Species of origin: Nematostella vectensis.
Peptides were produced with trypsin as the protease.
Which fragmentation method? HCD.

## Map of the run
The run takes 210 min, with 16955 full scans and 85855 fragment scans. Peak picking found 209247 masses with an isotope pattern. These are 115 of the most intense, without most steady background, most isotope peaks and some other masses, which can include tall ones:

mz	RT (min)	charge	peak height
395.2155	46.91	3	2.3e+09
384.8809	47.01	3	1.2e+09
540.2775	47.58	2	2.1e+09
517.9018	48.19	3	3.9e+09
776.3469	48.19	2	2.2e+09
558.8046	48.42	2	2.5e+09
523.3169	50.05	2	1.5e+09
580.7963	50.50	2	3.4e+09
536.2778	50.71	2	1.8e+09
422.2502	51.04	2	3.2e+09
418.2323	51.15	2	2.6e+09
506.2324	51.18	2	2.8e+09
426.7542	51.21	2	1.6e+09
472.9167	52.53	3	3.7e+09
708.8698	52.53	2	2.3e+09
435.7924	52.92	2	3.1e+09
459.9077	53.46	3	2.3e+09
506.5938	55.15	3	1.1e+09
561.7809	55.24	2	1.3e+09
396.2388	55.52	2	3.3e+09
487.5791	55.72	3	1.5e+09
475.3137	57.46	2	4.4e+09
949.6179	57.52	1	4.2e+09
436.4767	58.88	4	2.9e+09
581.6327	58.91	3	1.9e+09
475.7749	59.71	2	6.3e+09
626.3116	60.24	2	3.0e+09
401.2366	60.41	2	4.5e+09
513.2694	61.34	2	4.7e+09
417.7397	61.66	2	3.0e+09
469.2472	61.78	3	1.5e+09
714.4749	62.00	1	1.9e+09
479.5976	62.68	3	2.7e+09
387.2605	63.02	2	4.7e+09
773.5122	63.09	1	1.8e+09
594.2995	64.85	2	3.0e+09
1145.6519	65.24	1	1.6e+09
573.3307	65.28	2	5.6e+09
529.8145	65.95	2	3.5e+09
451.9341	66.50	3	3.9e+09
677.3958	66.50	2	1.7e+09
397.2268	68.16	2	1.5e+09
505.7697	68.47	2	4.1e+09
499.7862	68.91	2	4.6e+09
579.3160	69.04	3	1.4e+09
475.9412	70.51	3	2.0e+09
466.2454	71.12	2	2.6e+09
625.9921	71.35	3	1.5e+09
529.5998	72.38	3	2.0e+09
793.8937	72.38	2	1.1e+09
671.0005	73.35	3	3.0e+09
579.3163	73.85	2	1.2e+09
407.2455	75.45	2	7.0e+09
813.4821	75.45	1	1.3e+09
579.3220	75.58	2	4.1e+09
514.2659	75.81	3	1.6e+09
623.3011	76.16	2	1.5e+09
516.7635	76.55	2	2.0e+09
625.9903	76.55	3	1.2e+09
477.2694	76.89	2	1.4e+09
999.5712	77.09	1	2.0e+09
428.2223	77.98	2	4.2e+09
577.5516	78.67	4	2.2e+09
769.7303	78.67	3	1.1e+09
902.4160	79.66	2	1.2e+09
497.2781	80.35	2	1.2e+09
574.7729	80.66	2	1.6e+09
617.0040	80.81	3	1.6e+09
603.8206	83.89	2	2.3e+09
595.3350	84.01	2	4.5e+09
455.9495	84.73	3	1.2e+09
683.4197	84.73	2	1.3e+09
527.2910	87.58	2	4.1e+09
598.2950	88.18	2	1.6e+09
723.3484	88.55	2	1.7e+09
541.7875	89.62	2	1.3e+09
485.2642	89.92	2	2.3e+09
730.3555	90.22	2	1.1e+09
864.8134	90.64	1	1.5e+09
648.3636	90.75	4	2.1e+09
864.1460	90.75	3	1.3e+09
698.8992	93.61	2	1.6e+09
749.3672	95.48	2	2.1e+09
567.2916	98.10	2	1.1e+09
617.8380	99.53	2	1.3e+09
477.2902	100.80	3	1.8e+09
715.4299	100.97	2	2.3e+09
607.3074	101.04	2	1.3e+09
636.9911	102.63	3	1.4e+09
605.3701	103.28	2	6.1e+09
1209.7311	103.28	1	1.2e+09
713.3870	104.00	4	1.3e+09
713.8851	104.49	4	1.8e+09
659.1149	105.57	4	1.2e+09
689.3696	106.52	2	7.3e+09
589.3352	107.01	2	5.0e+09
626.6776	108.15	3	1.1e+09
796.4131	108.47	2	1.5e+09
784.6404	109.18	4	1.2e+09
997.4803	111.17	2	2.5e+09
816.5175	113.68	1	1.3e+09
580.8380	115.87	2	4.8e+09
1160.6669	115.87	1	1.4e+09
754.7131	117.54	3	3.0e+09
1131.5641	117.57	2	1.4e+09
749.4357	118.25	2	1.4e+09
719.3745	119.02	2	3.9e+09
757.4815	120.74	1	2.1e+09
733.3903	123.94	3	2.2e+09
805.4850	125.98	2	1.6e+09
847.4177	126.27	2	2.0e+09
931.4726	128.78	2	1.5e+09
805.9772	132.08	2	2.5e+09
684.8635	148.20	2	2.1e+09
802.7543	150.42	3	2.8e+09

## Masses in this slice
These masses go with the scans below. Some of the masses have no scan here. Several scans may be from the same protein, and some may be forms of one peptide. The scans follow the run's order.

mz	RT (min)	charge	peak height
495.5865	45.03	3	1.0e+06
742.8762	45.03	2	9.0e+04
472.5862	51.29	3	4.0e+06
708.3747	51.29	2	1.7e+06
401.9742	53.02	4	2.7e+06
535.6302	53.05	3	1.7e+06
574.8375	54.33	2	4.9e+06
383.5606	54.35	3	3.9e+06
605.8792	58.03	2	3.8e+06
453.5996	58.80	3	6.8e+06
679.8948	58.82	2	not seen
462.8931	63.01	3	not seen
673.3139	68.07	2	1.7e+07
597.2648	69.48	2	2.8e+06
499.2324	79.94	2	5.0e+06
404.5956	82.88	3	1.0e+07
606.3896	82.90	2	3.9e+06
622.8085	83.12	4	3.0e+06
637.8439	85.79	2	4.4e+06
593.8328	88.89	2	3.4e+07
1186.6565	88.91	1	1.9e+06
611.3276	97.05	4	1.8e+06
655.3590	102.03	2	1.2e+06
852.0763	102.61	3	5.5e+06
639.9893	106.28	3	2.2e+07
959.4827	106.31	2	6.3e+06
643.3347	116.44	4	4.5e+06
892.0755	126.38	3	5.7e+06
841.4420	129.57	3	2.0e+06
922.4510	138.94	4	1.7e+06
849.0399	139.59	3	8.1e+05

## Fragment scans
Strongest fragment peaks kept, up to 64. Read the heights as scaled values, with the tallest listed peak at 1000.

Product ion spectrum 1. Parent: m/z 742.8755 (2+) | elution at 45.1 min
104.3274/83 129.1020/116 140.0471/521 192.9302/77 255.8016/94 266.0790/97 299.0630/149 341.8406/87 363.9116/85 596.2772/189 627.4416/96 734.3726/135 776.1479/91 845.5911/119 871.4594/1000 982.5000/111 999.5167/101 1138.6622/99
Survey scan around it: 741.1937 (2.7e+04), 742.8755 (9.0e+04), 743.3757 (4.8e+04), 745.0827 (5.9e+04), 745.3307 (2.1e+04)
First choice: ENNKQPISAEAQR (90%)
Fragment annotation: 871.4594 y8, 999.5167 y9, 982.5000 b9, 596.2772 b5-H2O, 734.3726 parent-NH3(2+)

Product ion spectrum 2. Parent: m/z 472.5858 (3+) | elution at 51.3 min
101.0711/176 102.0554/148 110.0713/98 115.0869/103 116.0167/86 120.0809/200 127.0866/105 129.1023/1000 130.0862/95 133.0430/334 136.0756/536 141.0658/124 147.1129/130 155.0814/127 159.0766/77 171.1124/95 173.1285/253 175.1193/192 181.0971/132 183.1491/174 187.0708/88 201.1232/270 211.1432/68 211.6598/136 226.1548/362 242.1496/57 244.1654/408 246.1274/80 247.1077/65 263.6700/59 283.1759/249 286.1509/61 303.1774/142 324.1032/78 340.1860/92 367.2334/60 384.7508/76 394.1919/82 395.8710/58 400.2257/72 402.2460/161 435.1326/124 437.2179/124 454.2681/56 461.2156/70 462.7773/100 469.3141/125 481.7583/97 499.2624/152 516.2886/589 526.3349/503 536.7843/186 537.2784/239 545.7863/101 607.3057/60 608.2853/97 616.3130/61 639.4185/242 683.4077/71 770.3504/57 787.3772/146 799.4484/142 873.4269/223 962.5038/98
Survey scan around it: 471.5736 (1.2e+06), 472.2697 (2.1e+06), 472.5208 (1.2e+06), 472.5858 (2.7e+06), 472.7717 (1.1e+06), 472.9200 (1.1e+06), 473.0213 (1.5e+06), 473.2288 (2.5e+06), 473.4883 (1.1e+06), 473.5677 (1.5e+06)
First choice: KLMQDNGLNVQR (99%)
Fragment annotation: 175.1193 y1, 303.1774 y2, 402.2460 y3, 516.2886 y4, 616.3130 b5, 787.3772 b7, 394.1919 b7(2+), 286.1509 y2-NH3, 499.2624 y4-NH3, 770.3504 b7-NH3, 101.0711 Q immonium

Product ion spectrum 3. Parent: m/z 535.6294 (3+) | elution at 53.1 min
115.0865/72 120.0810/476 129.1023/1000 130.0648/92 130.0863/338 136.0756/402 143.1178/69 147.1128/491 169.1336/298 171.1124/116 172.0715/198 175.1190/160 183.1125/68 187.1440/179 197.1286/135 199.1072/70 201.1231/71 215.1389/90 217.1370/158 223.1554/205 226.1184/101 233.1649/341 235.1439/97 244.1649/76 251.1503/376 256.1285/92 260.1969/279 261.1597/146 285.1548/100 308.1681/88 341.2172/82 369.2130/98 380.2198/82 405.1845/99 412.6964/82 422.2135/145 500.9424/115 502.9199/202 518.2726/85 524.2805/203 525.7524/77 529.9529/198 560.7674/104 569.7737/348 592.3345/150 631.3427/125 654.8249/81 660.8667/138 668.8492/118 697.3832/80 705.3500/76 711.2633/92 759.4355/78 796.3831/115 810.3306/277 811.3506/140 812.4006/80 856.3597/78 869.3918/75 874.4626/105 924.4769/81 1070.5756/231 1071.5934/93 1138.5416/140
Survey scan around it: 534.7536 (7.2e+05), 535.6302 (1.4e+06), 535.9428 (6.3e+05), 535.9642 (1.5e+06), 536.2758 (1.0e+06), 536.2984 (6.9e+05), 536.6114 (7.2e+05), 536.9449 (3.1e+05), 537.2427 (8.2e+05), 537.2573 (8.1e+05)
First choice: NGLHLPVDKQNEIK (99%)
Fragment annotation: 147.1128 y1, 260.1969 y2, 631.3427 y5, 759.4355 y6, 380.2198 y6(2+), 874.4626 y7, 1070.5756 y9, 592.3345 y10(2+), 660.8667 y11(2+), 172.0715 b2, 285.1548 b3, 422.2135 b4, 129.1023 y1-H2O, 130.0863 y1-NH3, 405.1845 b4-NH3, 518.2726 b5-NH3, 308.1681 b6-NH3(2+), 529.9529 parent-NH3(3+)

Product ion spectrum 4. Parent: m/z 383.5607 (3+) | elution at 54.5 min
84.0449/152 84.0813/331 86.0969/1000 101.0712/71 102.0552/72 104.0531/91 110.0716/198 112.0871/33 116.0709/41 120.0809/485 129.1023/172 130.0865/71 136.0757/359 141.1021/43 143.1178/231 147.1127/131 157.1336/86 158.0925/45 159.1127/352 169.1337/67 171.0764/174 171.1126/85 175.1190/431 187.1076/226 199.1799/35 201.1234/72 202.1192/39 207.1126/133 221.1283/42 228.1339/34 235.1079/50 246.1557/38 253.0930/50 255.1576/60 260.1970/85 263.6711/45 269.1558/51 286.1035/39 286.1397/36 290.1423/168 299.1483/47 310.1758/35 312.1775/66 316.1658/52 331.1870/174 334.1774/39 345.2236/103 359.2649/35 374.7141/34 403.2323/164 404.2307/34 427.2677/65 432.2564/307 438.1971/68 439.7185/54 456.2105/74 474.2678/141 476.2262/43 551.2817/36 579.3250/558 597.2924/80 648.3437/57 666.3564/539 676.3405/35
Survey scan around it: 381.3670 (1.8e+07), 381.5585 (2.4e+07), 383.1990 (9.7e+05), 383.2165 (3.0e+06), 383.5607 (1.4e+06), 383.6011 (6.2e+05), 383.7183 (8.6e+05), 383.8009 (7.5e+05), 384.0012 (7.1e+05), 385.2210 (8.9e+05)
First choice: KLNAAEYVIK (90%)
Fragment annotation: 147.1127 y1, 260.1970 y2, 359.2649 y3, 427.2677 b4, 129.1023 y1-H2O, 130.0865 y1-NH3, 84.0449 E-H2O immonium, 84.0813 K-NH3 immonium, 86.0969 L/I immonium, 102.0552 E immonium, 136.0757 Y immonium

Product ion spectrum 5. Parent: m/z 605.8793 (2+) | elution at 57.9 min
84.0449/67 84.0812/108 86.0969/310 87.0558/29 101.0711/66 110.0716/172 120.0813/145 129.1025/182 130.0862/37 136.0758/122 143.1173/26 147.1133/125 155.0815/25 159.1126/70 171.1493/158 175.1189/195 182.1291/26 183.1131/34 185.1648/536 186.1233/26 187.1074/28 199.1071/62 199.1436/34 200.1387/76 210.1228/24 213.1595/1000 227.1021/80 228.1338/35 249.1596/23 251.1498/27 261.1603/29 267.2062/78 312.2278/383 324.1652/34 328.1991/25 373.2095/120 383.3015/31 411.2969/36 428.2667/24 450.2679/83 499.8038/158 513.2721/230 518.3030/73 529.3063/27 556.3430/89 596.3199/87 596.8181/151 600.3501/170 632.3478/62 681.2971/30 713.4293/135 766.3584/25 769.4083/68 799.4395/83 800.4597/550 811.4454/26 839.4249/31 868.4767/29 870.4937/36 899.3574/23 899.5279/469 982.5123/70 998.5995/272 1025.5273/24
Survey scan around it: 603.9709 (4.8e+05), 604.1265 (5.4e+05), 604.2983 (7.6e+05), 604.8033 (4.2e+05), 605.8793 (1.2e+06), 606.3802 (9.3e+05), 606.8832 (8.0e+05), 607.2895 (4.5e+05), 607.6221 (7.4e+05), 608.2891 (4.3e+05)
First choice: VLVVSIARPEK (99%)
Fragment annotation: 147.1133 y1, 373.2095 y3, 529.3063 y4, 600.3501 y5, 713.4293 y6, 800.4597 y7, 899.5279 y8, 450.2679 y8(2+), 998.5995 y9, 499.8038 y9(2+), 556.3430 y10(2+), 213.1595 b2, 312.2278 b3, 411.2969 b4, 129.1025 y1-H2O, 130.0862 y1-NH3, 185.1648 a2, 383.3015 a4, 159.1126 int. VS-CO, 171.1493 int. VV-CO, 187.1074 int. VS, 199.1071 int. PE-CO, 199.1436 int. VV, 227.1021 int. PE, 84.0449 E-H2O immonium, 84.0812 K-NH3 immonium, 86.0969 L/I immonium

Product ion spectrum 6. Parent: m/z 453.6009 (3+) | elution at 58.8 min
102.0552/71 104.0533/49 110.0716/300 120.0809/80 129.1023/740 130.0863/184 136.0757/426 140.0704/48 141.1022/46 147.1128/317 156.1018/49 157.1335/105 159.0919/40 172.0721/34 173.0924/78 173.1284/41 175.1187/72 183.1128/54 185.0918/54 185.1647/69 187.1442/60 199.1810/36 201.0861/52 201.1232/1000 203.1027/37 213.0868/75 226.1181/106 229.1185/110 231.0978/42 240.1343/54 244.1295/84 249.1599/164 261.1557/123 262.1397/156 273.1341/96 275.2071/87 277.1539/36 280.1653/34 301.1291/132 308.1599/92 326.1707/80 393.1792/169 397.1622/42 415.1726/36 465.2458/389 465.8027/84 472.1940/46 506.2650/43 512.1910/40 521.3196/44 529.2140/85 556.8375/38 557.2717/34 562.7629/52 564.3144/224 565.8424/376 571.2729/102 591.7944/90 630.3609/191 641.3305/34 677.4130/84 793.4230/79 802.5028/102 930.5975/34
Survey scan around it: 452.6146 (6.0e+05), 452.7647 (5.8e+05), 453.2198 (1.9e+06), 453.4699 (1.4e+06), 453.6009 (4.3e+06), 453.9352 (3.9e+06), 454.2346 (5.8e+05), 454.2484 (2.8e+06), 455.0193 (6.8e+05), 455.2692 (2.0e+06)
First choice: DIAEKTEALIKK (90%)
Fragment annotation: 147.1128 y1, 275.2071 y2, 802.5028 y7, 930.5975 y8, 465.8027 y8(2+), 565.8424 y10(2+), 229.1185 b2, 129.1023 y1-H2O, 130.0863 y1-NH3, 521.3196 y9-H2O(2+), 556.8375 y10-H2O(2+), 201.1232 a2, 102.0552 E immonium

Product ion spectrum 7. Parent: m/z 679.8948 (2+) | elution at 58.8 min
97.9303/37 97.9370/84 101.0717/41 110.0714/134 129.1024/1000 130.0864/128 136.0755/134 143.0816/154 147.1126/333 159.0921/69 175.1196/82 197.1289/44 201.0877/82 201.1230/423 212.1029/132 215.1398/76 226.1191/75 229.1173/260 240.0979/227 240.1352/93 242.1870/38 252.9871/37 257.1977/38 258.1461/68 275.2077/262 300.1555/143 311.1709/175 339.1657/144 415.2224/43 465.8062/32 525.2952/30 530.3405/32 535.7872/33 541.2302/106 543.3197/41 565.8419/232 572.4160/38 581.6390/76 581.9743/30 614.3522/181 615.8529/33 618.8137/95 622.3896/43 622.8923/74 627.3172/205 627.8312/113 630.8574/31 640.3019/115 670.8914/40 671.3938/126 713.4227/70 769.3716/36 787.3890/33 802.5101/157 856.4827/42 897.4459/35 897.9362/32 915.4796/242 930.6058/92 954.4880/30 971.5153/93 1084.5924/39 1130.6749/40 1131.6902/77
The same neutral mass as scan 6, at another charge and at about the same time. Shared peaks include scan 6's b2, y1, y2, y7, y8, y8(2+) and y10(2+).
First choice: DIAEKTEALIKK (99%)
Fragment annotation: 147.1126 y1, 275.2077 y2, 572.4160 y5, 802.5101 y7, 930.6058 y8, 465.8062 y8(2+), 1130.6749 y10, 565.8419 y10(2+), 622.3896 y11(2+), 229.1173 b2, 300.1555 b3, 787.3890 b7, 971.5153 b9, 1084.5924 b10, 129.1024 y1-H2O, 130.0864 y1-NH3, 257.1977 y2-H2O, 769.3716 b7-H2O, 954.4880 b9-NH3, 201.1230 a2, 670.8914 parent-H2O(2+), 671.3938 parent-NH3(2+), 415.2224 int. TEAL

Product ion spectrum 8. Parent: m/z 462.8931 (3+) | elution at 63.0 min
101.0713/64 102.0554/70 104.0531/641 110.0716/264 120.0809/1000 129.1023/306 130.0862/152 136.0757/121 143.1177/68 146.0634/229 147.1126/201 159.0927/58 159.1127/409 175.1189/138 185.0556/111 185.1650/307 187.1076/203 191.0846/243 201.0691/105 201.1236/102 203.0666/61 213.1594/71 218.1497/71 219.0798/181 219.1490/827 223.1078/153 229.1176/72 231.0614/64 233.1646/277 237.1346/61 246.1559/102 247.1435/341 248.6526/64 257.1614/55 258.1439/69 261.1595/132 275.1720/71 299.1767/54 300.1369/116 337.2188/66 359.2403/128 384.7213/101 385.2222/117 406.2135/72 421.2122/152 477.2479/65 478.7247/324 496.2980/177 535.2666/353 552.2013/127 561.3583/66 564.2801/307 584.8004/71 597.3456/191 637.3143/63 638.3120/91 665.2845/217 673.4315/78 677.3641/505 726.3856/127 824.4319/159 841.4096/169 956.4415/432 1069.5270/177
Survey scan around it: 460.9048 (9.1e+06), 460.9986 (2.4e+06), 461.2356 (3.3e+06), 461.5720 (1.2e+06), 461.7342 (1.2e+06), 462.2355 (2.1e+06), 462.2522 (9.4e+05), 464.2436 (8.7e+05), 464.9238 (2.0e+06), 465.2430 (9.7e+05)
First choice: MSVIDDETHLAR (99%)
Fragment annotation: 175.1189 y1, 246.1559 y2, 359.2403 y3, 496.2980 y4, 248.6526 y4(2+), 597.3456 y5, 299.1767 y5(2+), 726.3856 y6, 841.4096 y7, 421.2122 y7(2+), 956.4415 y8, 478.7247 y8(2+), 1069.5270 y9, 535.2666 y9(2+), 584.8004 y10(2+), 219.0798 b2, 201.0691 b2-H2O, 300.1369 b3-H2O, 191.0846 a2, 102.0554 E immonium, 104.0531 M immonium, 110.0716 H immonium

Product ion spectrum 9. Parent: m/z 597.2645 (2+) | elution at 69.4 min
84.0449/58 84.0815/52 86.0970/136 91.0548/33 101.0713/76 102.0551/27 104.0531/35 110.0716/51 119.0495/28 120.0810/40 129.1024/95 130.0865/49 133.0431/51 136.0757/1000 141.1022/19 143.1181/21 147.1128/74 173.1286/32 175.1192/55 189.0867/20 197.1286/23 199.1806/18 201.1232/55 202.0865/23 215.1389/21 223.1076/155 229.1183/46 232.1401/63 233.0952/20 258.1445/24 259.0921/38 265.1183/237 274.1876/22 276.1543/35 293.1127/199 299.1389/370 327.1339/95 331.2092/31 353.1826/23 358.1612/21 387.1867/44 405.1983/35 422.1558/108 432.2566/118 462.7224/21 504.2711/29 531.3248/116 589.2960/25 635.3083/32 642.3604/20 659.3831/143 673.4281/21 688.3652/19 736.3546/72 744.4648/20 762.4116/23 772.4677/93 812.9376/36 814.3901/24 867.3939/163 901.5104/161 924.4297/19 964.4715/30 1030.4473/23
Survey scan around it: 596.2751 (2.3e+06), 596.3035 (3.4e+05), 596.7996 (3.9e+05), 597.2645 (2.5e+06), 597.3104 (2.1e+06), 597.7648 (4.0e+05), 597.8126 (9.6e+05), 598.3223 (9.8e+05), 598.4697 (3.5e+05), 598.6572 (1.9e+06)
First choice: YYMTMVEEK (99%)
Fragment annotation: 147.1128 y1, 276.1543 y2, 405.1983 y3, 504.2711 y4, 635.3083 y5, 736.3546 y6, 867.3939 y7, 327.1339 b2, 129.1024 y1-H2O, 130.0865 y1-NH3, 258.1445 y2-H2O, 387.1867 y3-H2O, 299.1389 a2, 201.1232 int. VE-CO, 229.1183 int. VE, 233.0952 int. MT, 259.0921 int. EE, 358.1612 int. VEE, 84.0449 E-H2O immonium, 84.0815 K-NH3 immonium, 102.0551 E immonium, 104.0531 M immonium, 136.0757 Y immonium

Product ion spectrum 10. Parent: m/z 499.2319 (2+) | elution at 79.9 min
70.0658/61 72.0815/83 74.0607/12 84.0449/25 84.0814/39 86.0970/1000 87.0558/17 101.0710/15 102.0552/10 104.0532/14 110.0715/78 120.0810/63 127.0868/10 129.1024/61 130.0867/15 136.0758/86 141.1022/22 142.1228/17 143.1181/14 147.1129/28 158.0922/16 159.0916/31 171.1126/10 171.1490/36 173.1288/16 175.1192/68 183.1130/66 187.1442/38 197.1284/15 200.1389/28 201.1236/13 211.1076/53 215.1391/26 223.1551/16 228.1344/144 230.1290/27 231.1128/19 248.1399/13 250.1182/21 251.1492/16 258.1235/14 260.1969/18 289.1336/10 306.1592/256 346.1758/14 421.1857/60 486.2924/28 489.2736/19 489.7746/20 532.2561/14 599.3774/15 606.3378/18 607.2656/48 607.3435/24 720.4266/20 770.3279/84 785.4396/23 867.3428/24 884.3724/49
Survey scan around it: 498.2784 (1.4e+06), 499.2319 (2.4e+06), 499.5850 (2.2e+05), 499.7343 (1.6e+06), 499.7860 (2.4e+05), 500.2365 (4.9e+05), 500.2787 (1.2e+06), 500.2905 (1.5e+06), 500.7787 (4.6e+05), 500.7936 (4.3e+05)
First choice: INYWDMR (99%)
Fragment annotation: 175.1192 y1, 306.1592 y2, 421.1857 y3, 607.2656 y4, 770.3279 y5, 884.3724 y6, 228.1344 b2, 158.0922 y1-NH3, 289.1336 y2-NH3, 867.3428 y6-NH3, 211.1076 b2-NH3, 200.1389 a2, 86.0970 L/I immonium, 87.0558 N immonium, 104.0532 M immonium, 136.0758 Y immonium, 159.0916 W immonium

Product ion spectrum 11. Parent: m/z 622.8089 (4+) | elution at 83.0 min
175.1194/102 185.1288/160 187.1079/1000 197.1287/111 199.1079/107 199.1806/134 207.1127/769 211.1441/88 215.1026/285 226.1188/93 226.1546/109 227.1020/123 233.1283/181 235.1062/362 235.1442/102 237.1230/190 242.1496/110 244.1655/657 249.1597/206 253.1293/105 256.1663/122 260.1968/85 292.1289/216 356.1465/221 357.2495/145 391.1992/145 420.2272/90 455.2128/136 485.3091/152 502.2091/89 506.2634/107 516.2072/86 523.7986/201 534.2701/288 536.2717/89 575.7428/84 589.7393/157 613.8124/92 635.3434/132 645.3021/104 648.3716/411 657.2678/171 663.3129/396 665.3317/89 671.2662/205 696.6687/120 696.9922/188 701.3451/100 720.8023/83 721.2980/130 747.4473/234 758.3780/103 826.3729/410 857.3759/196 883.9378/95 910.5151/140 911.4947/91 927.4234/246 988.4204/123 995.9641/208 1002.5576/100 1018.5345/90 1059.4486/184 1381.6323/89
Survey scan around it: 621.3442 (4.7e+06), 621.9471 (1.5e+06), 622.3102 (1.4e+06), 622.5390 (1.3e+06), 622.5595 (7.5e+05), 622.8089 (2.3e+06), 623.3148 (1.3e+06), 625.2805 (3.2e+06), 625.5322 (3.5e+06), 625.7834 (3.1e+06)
First choice: DVYDKVGSLKPEEVTYENC[+57.0215]LK picked at isotope +2 (90%)
Fragment annotation: 260.1968 y2, 420.2272 y3, 534.2701 y4, 663.3129 y5, 826.3729 y6, 927.4234 y7, 1381.6323 y11, 883.9378 y15(2+), 215.1026 b2, 645.3021 y5-H2O, 455.2128 y7-H2O(2+), 187.1079 a2, 356.1465 int. PEE, 506.2634 int. VYDK

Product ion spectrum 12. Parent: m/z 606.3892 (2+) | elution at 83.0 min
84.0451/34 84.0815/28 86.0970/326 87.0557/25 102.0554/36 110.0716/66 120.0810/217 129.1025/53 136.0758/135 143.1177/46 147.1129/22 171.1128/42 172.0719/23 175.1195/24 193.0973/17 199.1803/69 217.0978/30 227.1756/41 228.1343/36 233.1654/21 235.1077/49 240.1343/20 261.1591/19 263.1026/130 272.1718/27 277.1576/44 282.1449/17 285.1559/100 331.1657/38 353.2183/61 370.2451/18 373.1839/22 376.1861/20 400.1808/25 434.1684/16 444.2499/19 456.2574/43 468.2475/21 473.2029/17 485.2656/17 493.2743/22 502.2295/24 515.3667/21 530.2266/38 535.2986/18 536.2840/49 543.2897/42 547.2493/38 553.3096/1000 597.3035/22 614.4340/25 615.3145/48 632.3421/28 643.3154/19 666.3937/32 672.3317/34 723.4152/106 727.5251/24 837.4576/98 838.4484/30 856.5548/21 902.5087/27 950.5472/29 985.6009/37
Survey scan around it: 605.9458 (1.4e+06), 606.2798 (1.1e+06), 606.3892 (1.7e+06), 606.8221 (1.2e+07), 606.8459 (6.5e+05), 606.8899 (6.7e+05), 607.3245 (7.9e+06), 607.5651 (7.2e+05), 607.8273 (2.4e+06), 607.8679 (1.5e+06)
First choice: ILEELVVLRK (99%)
Fragment annotation: 147.1129 y1, 515.3667 y4, 614.4340 y5, 727.5251 y6, 856.5548 y7, 985.6009 y8, 227.1756 b2, 485.2656 b4, 129.1025 y1-H2O, 199.1803 a2, 84.0451 E-H2O immonium, 84.0815 K-NH3 immonium, 86.0970 L/I immonium, 102.0554 E immonium

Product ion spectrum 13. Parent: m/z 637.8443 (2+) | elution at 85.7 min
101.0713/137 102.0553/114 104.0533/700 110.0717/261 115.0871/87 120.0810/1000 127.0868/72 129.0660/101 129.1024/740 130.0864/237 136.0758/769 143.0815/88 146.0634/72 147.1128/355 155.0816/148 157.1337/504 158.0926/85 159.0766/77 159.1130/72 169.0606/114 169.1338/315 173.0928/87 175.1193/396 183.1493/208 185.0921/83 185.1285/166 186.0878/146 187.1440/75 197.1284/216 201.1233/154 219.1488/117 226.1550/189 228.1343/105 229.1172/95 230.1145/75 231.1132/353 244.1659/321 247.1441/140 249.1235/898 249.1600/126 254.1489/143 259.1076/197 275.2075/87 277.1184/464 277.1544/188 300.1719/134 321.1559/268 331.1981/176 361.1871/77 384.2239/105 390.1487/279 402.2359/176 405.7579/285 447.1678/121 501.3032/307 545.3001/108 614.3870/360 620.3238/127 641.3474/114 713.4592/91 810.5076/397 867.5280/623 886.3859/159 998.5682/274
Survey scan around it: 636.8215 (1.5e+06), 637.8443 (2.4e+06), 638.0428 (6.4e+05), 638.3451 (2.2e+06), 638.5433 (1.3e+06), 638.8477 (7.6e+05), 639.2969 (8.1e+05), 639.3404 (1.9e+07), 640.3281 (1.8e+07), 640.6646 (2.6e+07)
First choice: EFMGPVIVASPK (99%)
Fragment annotation: 147.1128 y1, 244.1659 y2, 331.1981 y3, 402.2359 y4, 501.3032 y5, 614.3870 y6, 713.4592 y7, 810.5076 y8, 405.7579 y8(2+), 867.5280 y9, 998.5682 y10, 277.1184 b2, 129.1024 y1-H2O, 130.0864 y1-NH3, 226.1550 y2-H2O, 384.2239 y4-H2O, 259.1076 b2-H2O, 390.1487 b3-H2O, 447.1678 b4-H2O, 102.0553 a1, 249.1235 a2, 127.0868 int. GP-CO, 155.0816 int. GP, 159.0766 int. AS, 169.1338 int. PV-CO, 185.0921 int. SP, 197.1284 int. PV, 254.1489 int. GPV, 104.0533 M immonium, 120.0810 F immonium

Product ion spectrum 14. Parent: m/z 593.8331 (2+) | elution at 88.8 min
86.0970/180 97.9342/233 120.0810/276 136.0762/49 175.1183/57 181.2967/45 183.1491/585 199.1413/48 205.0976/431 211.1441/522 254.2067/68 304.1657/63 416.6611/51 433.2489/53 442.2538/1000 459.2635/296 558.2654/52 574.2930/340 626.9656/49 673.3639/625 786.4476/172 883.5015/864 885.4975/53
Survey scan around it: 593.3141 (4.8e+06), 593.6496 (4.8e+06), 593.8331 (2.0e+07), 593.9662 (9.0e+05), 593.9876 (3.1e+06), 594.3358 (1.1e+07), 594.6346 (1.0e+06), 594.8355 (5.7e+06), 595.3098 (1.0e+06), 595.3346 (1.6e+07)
First choice: FGVPLVDGGAVR (99%)
Fragment annotation: 175.1183 y1, 459.2635 y5, 574.2930 y6, 673.3639 y7, 786.4476 y8, 883.5015 y9, 442.2538 y9(2+), 205.0976 b2, 304.1657 b3, 433.2489 y9-H2O(2+), 183.1491 int. PL-CO, 211.1441 int. PL, 86.0970 L/I immonium, 120.0810 F immonium

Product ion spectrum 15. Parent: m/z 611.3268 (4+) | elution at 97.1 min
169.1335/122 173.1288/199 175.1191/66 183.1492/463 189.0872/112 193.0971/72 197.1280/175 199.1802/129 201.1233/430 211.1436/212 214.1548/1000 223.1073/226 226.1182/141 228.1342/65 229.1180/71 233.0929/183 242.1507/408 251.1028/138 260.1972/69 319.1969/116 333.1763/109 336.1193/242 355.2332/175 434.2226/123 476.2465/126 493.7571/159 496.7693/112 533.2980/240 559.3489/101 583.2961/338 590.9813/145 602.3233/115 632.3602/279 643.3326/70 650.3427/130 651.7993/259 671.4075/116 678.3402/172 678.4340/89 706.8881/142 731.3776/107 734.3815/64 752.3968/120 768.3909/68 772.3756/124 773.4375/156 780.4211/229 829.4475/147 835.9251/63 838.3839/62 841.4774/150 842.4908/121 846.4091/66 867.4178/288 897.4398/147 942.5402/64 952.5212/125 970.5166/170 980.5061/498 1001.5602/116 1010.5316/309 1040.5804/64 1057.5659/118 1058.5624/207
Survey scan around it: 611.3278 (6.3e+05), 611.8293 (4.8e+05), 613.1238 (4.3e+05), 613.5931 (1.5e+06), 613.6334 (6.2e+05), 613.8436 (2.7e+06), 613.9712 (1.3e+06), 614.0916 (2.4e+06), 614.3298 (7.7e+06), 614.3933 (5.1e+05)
First choice: QILLGTFDQEIHTSPQVVDTAK picked at isotope +2 (80%)
Fragment annotation: 319.1969 y3, 434.2226 y4, 533.2980 y5, 632.3602 y6, 242.1507 b2, 355.2332 b3, 201.1233 y2-NH3, 583.2961 y11-NH3(2+), 768.3909 y14-NH3(2+), 214.1548 a2

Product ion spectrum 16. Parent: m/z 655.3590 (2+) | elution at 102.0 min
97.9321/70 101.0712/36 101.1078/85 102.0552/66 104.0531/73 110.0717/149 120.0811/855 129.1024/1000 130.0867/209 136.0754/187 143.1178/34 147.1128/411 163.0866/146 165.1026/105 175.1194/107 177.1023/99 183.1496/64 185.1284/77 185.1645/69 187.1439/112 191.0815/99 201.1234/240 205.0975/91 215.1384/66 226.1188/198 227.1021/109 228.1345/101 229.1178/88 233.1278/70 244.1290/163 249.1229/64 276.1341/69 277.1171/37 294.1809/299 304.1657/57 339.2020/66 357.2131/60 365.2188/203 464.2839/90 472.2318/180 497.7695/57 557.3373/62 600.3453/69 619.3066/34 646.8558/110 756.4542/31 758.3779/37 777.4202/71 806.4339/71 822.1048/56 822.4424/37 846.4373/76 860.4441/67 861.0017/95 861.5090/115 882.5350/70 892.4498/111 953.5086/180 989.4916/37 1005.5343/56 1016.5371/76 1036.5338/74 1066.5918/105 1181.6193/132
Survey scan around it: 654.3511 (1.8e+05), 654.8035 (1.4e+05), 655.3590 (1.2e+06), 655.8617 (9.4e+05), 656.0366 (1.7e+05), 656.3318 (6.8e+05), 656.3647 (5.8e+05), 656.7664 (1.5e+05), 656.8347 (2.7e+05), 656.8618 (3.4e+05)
First choice: KDIFDNLVAFK (99%)
Fragment annotation: 147.1128 y1, 294.1809 y2, 365.2188 y3, 464.2839 y4, 806.4339 y7, 953.5086 y8, 1066.5918 y9, 1181.6193 y10, 244.1290 b2, 357.2131 b3, 619.3066 b5, 846.4373 b7, 1016.5371 b9, 129.1024 y1-H2O, 130.0867 y1-NH3, 226.1188 b2-H2O, 227.1021 b2-NH3, 339.2020 b3-H2O, 101.1078 a1, 201.1234 int. DI-CO, 228.1345 int. NL, 229.1178 int. DI, 120.0811 F immonium

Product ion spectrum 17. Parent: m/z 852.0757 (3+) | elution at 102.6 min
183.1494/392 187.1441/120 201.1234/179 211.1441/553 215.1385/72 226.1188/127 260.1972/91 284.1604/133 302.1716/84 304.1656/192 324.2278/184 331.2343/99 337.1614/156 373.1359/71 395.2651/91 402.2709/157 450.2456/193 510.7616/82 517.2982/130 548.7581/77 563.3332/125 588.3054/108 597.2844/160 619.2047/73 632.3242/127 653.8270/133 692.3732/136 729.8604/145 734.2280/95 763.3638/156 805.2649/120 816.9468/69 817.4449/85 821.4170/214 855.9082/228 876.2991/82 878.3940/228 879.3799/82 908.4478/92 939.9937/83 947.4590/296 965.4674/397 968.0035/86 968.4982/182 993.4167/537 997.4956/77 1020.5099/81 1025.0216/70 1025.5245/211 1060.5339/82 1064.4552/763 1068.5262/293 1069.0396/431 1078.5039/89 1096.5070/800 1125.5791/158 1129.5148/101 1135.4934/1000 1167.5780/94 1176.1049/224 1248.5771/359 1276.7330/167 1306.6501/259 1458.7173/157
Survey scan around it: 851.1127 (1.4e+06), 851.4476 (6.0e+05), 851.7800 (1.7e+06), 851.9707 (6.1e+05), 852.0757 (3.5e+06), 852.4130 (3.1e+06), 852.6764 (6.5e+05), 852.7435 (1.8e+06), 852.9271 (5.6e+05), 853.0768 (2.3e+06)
First choice: AQHILEESGMPLIAADDMDDAAIK (99%)
Fragment annotation: 260.1972 y2, 331.2343 y3, 402.2709 y4, 517.2982 y5, 632.3242 y6, 763.3638 y7, 878.3940 y8, 993.4167 y9, 1064.4552 y10, 1135.4934 y11, 1248.5771 y12, 1458.7173 y14, 729.8604 y14(2+), 337.1614 b3, 450.2456 b4, 563.3332 b5, 692.3732 b6, 821.4170 b7, 908.4478 b8, 965.4674 b9, 1096.5070 b10, 548.7581 b10(2+), 597.2844 b11(2+), 1306.6501 b12, 653.8270 b12(2+), 947.4590 b9-H2O, 1078.5039 b10-H2O, 183.1494 int. PL-CO, 211.1441 int. PL, 324.2278 int. PLI, 373.1359 int. AADD, 395.2651 int. PLIA

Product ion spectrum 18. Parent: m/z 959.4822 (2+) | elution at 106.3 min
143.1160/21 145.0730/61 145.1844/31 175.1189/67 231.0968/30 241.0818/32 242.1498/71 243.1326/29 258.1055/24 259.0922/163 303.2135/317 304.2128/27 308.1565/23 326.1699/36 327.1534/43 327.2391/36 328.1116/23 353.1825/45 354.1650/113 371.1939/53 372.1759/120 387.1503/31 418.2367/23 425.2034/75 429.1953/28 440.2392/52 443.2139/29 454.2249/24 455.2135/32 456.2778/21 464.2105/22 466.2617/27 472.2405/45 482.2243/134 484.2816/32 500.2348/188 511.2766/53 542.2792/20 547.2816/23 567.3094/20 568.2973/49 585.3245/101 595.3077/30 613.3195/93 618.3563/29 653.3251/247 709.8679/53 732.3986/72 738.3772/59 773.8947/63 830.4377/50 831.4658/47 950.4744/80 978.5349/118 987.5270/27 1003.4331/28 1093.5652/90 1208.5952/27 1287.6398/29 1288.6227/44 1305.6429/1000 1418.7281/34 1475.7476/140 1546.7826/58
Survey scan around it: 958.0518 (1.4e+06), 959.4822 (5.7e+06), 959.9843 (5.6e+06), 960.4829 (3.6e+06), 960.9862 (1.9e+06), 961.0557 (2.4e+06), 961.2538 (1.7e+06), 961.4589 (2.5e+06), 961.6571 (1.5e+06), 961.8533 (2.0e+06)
First choice: EELAGLPDDFVNSLDKR (99%)
Fragment annotation: 175.1189 y1, 303.2135 y2, 418.2367 y3, 618.3563 y5, 732.3986 y6, 831.4658 y7, 978.5349 y8, 1093.5652 y9, 547.2816 y9(2+), 1208.5952 y10, 1305.6429 y11, 653.3251 y11(2+), 1418.7281 y12, 709.8679 y12(2+), 1475.7476 y13, 738.3772 y13(2+), 1546.7826 y14, 773.8947 y14(2+), 830.4377 y15(2+), 259.0922 b2, 372.1759 b3, 443.2139 b4, 500.2348 b5, 613.3195 b6, 1287.6398 y11-H2O, 1288.6227 y11-NH3, 241.0818 b2-H2O, 354.1650 b3-H2O, 425.2034 b4-H2O, 482.2243 b5-H2O, 595.3077 b6-H2O, 231.0968 a2, 472.2405 a5, 585.3245 a6, 950.4744 parent-H2O(2+), 242.1498 int. LAG, 243.1326 int. EL, 326.1699 int. LPD, 328.1116 int. PDD, 371.1939 int. ELAG

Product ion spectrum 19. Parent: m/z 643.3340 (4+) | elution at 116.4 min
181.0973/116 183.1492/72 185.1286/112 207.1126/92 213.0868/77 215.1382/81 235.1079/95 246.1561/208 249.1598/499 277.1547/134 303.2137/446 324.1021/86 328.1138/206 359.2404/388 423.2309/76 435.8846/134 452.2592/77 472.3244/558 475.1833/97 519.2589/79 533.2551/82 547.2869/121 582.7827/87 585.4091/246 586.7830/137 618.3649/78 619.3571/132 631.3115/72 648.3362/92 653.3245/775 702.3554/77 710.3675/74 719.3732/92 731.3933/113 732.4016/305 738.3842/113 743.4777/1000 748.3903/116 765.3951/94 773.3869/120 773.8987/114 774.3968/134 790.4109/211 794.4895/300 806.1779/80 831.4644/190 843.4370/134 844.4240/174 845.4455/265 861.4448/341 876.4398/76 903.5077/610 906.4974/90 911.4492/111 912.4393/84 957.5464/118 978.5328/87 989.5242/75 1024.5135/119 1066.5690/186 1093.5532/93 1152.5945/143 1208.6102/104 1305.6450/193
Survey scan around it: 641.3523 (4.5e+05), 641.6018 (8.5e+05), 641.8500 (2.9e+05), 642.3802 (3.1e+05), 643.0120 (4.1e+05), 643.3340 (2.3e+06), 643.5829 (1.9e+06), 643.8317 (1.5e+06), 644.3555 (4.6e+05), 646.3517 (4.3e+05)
Against scan 18, the neutral mass is about 652.36 Da heavier. Recurring here: scan 18's y7, y8, y9, y9(2+), y11, y11(2+), y13(2+) and y14(2+). Moved by the same mass: scan 18's b2 to 911.4492 (b7 here), b5 to 1152.5945 (b10 here).
First choice: LYFTKEELAGLPDDFVNSLDKR (99%)
Fragment annotation: 303.2137 y2, 618.3649 y5, 732.4016 y6, 831.4644 y7, 978.5328 y8, 1093.5532 y9, 547.2869 y9(2+), 1305.6450 y11, 653.3245 y11(2+), 435.8846 y11(3+), 738.3842 y13(2+), 773.8987 y14(2+), 765.3951 y20(3+), 277.1547 b2, 911.4492 b7, 1152.5945 b10, 249.1598 a2, 328.1138 int. PDD, 475.1833 int. PDDF, 774.3968 y14(2+) 13C

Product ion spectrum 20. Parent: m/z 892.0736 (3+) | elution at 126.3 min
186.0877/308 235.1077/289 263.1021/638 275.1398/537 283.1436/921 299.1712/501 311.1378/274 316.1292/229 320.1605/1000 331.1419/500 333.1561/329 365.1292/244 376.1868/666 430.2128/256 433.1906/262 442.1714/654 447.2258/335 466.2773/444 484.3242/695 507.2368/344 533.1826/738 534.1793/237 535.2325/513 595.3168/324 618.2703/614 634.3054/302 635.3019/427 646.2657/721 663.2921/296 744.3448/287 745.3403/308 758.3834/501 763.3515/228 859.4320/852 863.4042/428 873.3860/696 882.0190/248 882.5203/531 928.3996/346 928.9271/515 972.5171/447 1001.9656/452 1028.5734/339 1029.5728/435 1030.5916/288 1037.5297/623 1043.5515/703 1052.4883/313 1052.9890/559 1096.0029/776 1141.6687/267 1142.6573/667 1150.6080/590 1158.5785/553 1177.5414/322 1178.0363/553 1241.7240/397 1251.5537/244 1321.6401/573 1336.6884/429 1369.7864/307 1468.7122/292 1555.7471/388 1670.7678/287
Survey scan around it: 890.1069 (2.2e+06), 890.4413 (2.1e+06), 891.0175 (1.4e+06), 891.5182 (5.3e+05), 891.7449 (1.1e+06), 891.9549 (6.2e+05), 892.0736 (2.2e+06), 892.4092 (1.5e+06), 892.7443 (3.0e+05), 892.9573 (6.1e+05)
First choice: TAFYSTFNADSFYDALTYEYRK picked at isotope +1 (85%)
Fragment annotation: 466.2773 y3, 595.3168 y4, 758.3834 y5, 859.4320 y6, 972.5171 y7, 1043.5515 y8, 1158.5785 y9, 1321.6401 y10, 1468.7122 y11, 1555.7471 y12, 1670.7678 y13, 1001.9656 y16(2+), 1052.4883 y17(2+), 1096.0029 y18(2+), 1177.5414 y19(2+), 320.1605 b3, 333.1561 int. FNA, 1052.9890 y17(2+) 13C, 1178.0363 y19(2+) 13C

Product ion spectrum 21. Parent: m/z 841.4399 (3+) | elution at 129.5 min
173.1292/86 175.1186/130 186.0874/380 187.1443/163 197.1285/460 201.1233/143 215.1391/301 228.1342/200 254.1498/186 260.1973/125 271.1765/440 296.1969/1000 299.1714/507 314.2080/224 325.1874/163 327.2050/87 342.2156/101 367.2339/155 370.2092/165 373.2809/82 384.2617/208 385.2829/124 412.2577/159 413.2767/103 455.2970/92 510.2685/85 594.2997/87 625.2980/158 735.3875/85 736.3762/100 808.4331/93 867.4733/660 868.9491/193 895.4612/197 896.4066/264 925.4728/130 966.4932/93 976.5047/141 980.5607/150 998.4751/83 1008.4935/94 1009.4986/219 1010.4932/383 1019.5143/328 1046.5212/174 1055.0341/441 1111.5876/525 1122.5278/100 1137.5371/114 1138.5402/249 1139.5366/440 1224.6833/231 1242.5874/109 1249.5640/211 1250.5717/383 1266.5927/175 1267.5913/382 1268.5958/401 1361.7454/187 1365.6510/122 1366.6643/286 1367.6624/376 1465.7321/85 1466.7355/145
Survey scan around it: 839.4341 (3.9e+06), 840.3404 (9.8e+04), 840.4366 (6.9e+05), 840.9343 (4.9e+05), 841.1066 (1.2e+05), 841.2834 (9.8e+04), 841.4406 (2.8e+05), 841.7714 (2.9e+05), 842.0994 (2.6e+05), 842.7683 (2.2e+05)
First choice: GGALLASTNGPGYHIMIPFITSFR picked at isotope +2 (99%)
Fragment annotation: 175.1186 y1, 510.2685 y4, 867.4733 y7, 980.5607 y8, 1111.5876 y9, 1224.6833 y10, 1361.7454 y11, 925.4728 y16(2+), 1019.5143 y18(2+), 1055.0341 y19(2+), 186.0874 b3, 299.1714 b4, 412.2577 b5, 1046.5212 y19-NH3(2+), 271.1765 a4, 384.2617 a5

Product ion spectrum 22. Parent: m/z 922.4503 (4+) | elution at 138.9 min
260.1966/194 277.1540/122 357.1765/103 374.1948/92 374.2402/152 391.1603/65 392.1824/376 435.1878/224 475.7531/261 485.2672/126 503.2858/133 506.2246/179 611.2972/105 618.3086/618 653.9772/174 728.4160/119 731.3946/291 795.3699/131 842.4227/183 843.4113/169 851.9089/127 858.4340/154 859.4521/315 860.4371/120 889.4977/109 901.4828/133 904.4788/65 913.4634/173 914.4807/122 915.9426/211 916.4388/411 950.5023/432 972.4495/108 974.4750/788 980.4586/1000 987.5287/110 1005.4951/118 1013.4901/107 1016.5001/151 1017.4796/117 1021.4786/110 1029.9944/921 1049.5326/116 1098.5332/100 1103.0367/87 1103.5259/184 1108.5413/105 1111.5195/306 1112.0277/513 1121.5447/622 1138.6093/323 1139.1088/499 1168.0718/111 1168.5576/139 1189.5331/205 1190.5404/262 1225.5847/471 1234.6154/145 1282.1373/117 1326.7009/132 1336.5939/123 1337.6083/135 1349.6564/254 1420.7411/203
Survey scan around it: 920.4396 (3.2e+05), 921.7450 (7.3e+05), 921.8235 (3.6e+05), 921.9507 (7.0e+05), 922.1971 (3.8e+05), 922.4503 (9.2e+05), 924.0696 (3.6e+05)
First choice: VHHELNQFC[+57.0215]SVHTLQEVYIDLFDQIDENLK picked at isotope +3 (99%)
Fragment annotation: 260.1966 y2, 374.2402 y3, 503.2858 y4, 618.3086 y5, 731.3946 y6, 859.4521 y7, 974.4750 y8, 1121.5447 y9, 1234.6154 y10, 1349.6564 y11, 374.1948 b3, 858.4340 b7, 1005.4951 b8, 795.3699 b13(2+), 851.9089 b14(2+), 915.9426 b15(2+), 980.4586 b16(2+), 653.9772 b16(3+), 1029.9944 b17(2+), 1111.5195 b18(2+), 1168.0718 b19(2+), 1225.5847 b20(2+), 1282.1373 b21(2+), 485.2672 y4-H2O, 842.4227 y7-NH3, 1103.5259 y9-H2O, 357.1765 b6-NH3(2+), 1021.4786 b17-NH3(2+), 277.1540 int. YI, 391.1603 int. FDQ, 392.1824 int. EVY, 916.4388 b15(2+) 13C, 1112.0277 b18(2+) 13C

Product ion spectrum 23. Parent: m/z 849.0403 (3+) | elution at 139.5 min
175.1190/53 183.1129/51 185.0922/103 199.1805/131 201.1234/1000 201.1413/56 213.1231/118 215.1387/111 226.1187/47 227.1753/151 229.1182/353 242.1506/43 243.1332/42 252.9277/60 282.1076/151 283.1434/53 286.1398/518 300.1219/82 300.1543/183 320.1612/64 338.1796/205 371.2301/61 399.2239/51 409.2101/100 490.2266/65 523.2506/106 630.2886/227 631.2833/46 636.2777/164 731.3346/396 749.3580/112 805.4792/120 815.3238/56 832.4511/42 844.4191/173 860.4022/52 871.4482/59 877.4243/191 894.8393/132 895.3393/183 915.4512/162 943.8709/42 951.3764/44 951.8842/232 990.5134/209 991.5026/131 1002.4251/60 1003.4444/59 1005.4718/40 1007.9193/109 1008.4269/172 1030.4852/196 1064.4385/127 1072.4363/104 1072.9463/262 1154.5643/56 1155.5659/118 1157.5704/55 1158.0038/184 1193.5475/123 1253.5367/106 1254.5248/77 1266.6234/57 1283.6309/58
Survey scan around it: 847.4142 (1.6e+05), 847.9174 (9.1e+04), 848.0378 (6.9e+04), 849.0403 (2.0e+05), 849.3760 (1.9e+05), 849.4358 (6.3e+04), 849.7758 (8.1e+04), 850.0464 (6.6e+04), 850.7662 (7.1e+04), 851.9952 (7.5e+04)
First choice: TAFYSTFNADSFYDALTYEYR (90%)
Fragment annotation: 175.1190 y1, 338.1796 y2, 630.2886 y4, 731.3346 y5, 844.4191 y6, 915.4512 y7, 1030.4852 y8, 1193.5475 y9, 320.1612 b3, 1003.4444 b9

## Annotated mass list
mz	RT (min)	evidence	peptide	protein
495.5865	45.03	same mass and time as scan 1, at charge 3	ENNKQPISAEAQR	Peptidase M3A/M3B catalytic domain-containing protein (A7RJZ8)
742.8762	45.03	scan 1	ENNKQPISAEAQR	Peptidase M3A/M3B catalytic domain-containing protein (A7RJZ8)
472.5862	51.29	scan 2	KLMQDNGLNVQR	Succinate--CoA ligase [GDP-forming] subunit beta, mitochondrial (A7RX31)
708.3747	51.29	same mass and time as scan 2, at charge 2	KLMQDNGLNVQR	Succinate--CoA ligase [GDP-forming] subunit beta, mitochondrial (A7RX31)
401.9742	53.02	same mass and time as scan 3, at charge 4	NGLHLPVDKQNEIK	Peptidase M3A/M3B catalytic domain-containing protein (A7RJZ8)
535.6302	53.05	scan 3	NGLHLPVDKQNEIK	Peptidase M3A/M3B catalytic domain-containing protein (A7RJZ8)
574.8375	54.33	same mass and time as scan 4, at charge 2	KLNAAEYVIK	Succinate--CoA ligase [GDP-forming] subunit beta, mitochondrial (A7RX31)
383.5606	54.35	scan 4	KLNAAEYVIK	Succinate--CoA ligase [GDP-forming] subunit beta, mitochondrial (A7RX31)
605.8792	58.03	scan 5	VLVVSIARPEK	Uncharacterized protein (A7SWZ6)
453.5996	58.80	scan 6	DIAEKTEALIKK	Peptidase M3A/M3B catalytic domain-containing protein (A7RJZ8)
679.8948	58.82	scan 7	DIAEKTEALIKK	Peptidase M3A/M3B catalytic domain-containing protein (A7RJZ8)
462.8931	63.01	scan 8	MSVIDDETHLAR	Band 7 domain-containing protein (A7T0H4)
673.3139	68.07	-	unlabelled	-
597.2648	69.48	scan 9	YYMTMVEEK	Peptidase M3A/M3B catalytic domain-containing protein (A7RJZ8)
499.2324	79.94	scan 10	INYWDMR	Peptidase M3A/M3B catalytic domain-containing protein (A7RJZ8)
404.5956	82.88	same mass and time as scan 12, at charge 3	ILEELVVLRK	Peptidase M3A/M3B catalytic domain-containing protein (A7RJZ8)
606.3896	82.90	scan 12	ILEELVVLRK	Peptidase M3A/M3B catalytic domain-containing protein (A7RJZ8)
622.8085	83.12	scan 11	DVYDKVGSLKPEEVTYENC[+57.0215]LK picked at isotope +2	Peptidase M3A/M3B catalytic domain-containing protein (A7RJZ8)
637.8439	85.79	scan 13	EFMGPVIVASPK	Succinate--CoA ligase [GDP-forming] subunit beta, mitochondrial (A7RX31)
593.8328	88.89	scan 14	FGVPLVDGGAVR	Uncharacterized protein (A7SWZ6)
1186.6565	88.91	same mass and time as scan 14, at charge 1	FGVPLVDGGAVR	Uncharacterized protein (A7SWZ6)
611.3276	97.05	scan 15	QILLGTFDQEIHTSPQVVDTAK picked at isotope +2 (uncertain)	Peptidase M3A/M3B catalytic domain-containing protein (A7RJZ8), if the peptide is right
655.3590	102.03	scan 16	KDIFDNLVAFK	Peptidase M3A/M3B catalytic domain-containing protein (A7RJZ8)
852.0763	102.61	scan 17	AQHILEESGMPLIAADDMDDAAIK	Succinate--CoA ligase [GDP-forming] subunit beta, mitochondrial (A7RX31)
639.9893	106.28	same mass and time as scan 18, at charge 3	EELAGLPDDFVNSLDKR	Peptidase M3A/M3B catalytic domain-containing protein (A7RJZ8)
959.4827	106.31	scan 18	EELAGLPDDFVNSLDKR	Peptidase M3A/M3B catalytic domain-containing protein (A7RJZ8)
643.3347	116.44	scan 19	LYFTKEELAGLPDDFVNSLDKR	Peptidase M3A/M3B catalytic domain-containing protein (A7RJZ8)
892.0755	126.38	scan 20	TAFYSTFNADSFYDALTYEYRK picked at isotope +1	Uncharacterized protein (A7SWZ6)
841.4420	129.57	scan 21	GGALLASTNGPGYHIMIPFITSFR picked at isotope +2	Band 7 domain-containing protein (A7T0H4)
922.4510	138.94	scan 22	VHHELNQFC[+57.0215]SVHTLQEVYIDLFDQIDENLK picked at isotope +3	Band 7 domain-containing protein (A7T0H4)
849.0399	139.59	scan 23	TAFYSTFNADSFYDALTYEYR	Uncharacterized protein (A7SWZ6)

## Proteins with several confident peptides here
- Scans 1, 3, 6, 7, 9, 10, 11, 12, 16, 18 and 19: 10 peptides of Peptidase M3A/M3B catalytic domain-containing protein (NEMVEDRAFT_v1g178888, A7RJZ8). These scans cover residues 19-30, 33-53, 103-126, 138-151, 175-196, 241-250 and 318-333 of its 666 residues. Scan 15 may belong here too.
- Scans 2, 4, 13 and 17: 4 peptides of Succinate--CoA ligase [GDP-forming] subunit beta, mitochondrial (NEMVEDRAFT_v1g163681, A7RX31). These scans cover residues 51-62, 78-87, 165-176 and 405-428 of its 435 residues.
- Scans 5, 14, 20 and 23: 4 peptides of Uncharacterized protein (NEMVEDRAFT_v1g175175, A7SWZ6). These scans cover residues 38-48, 164-175 and 240-261 of its 291 residues.
- Scans 8, 21 and 22: 3 peptides of Band 7 domain-containing protein (NEMVEDRAFT_v1g140391, A7T0H4). These scans cover residues 36-59, 121-150 and 243-254 of its 321 residues.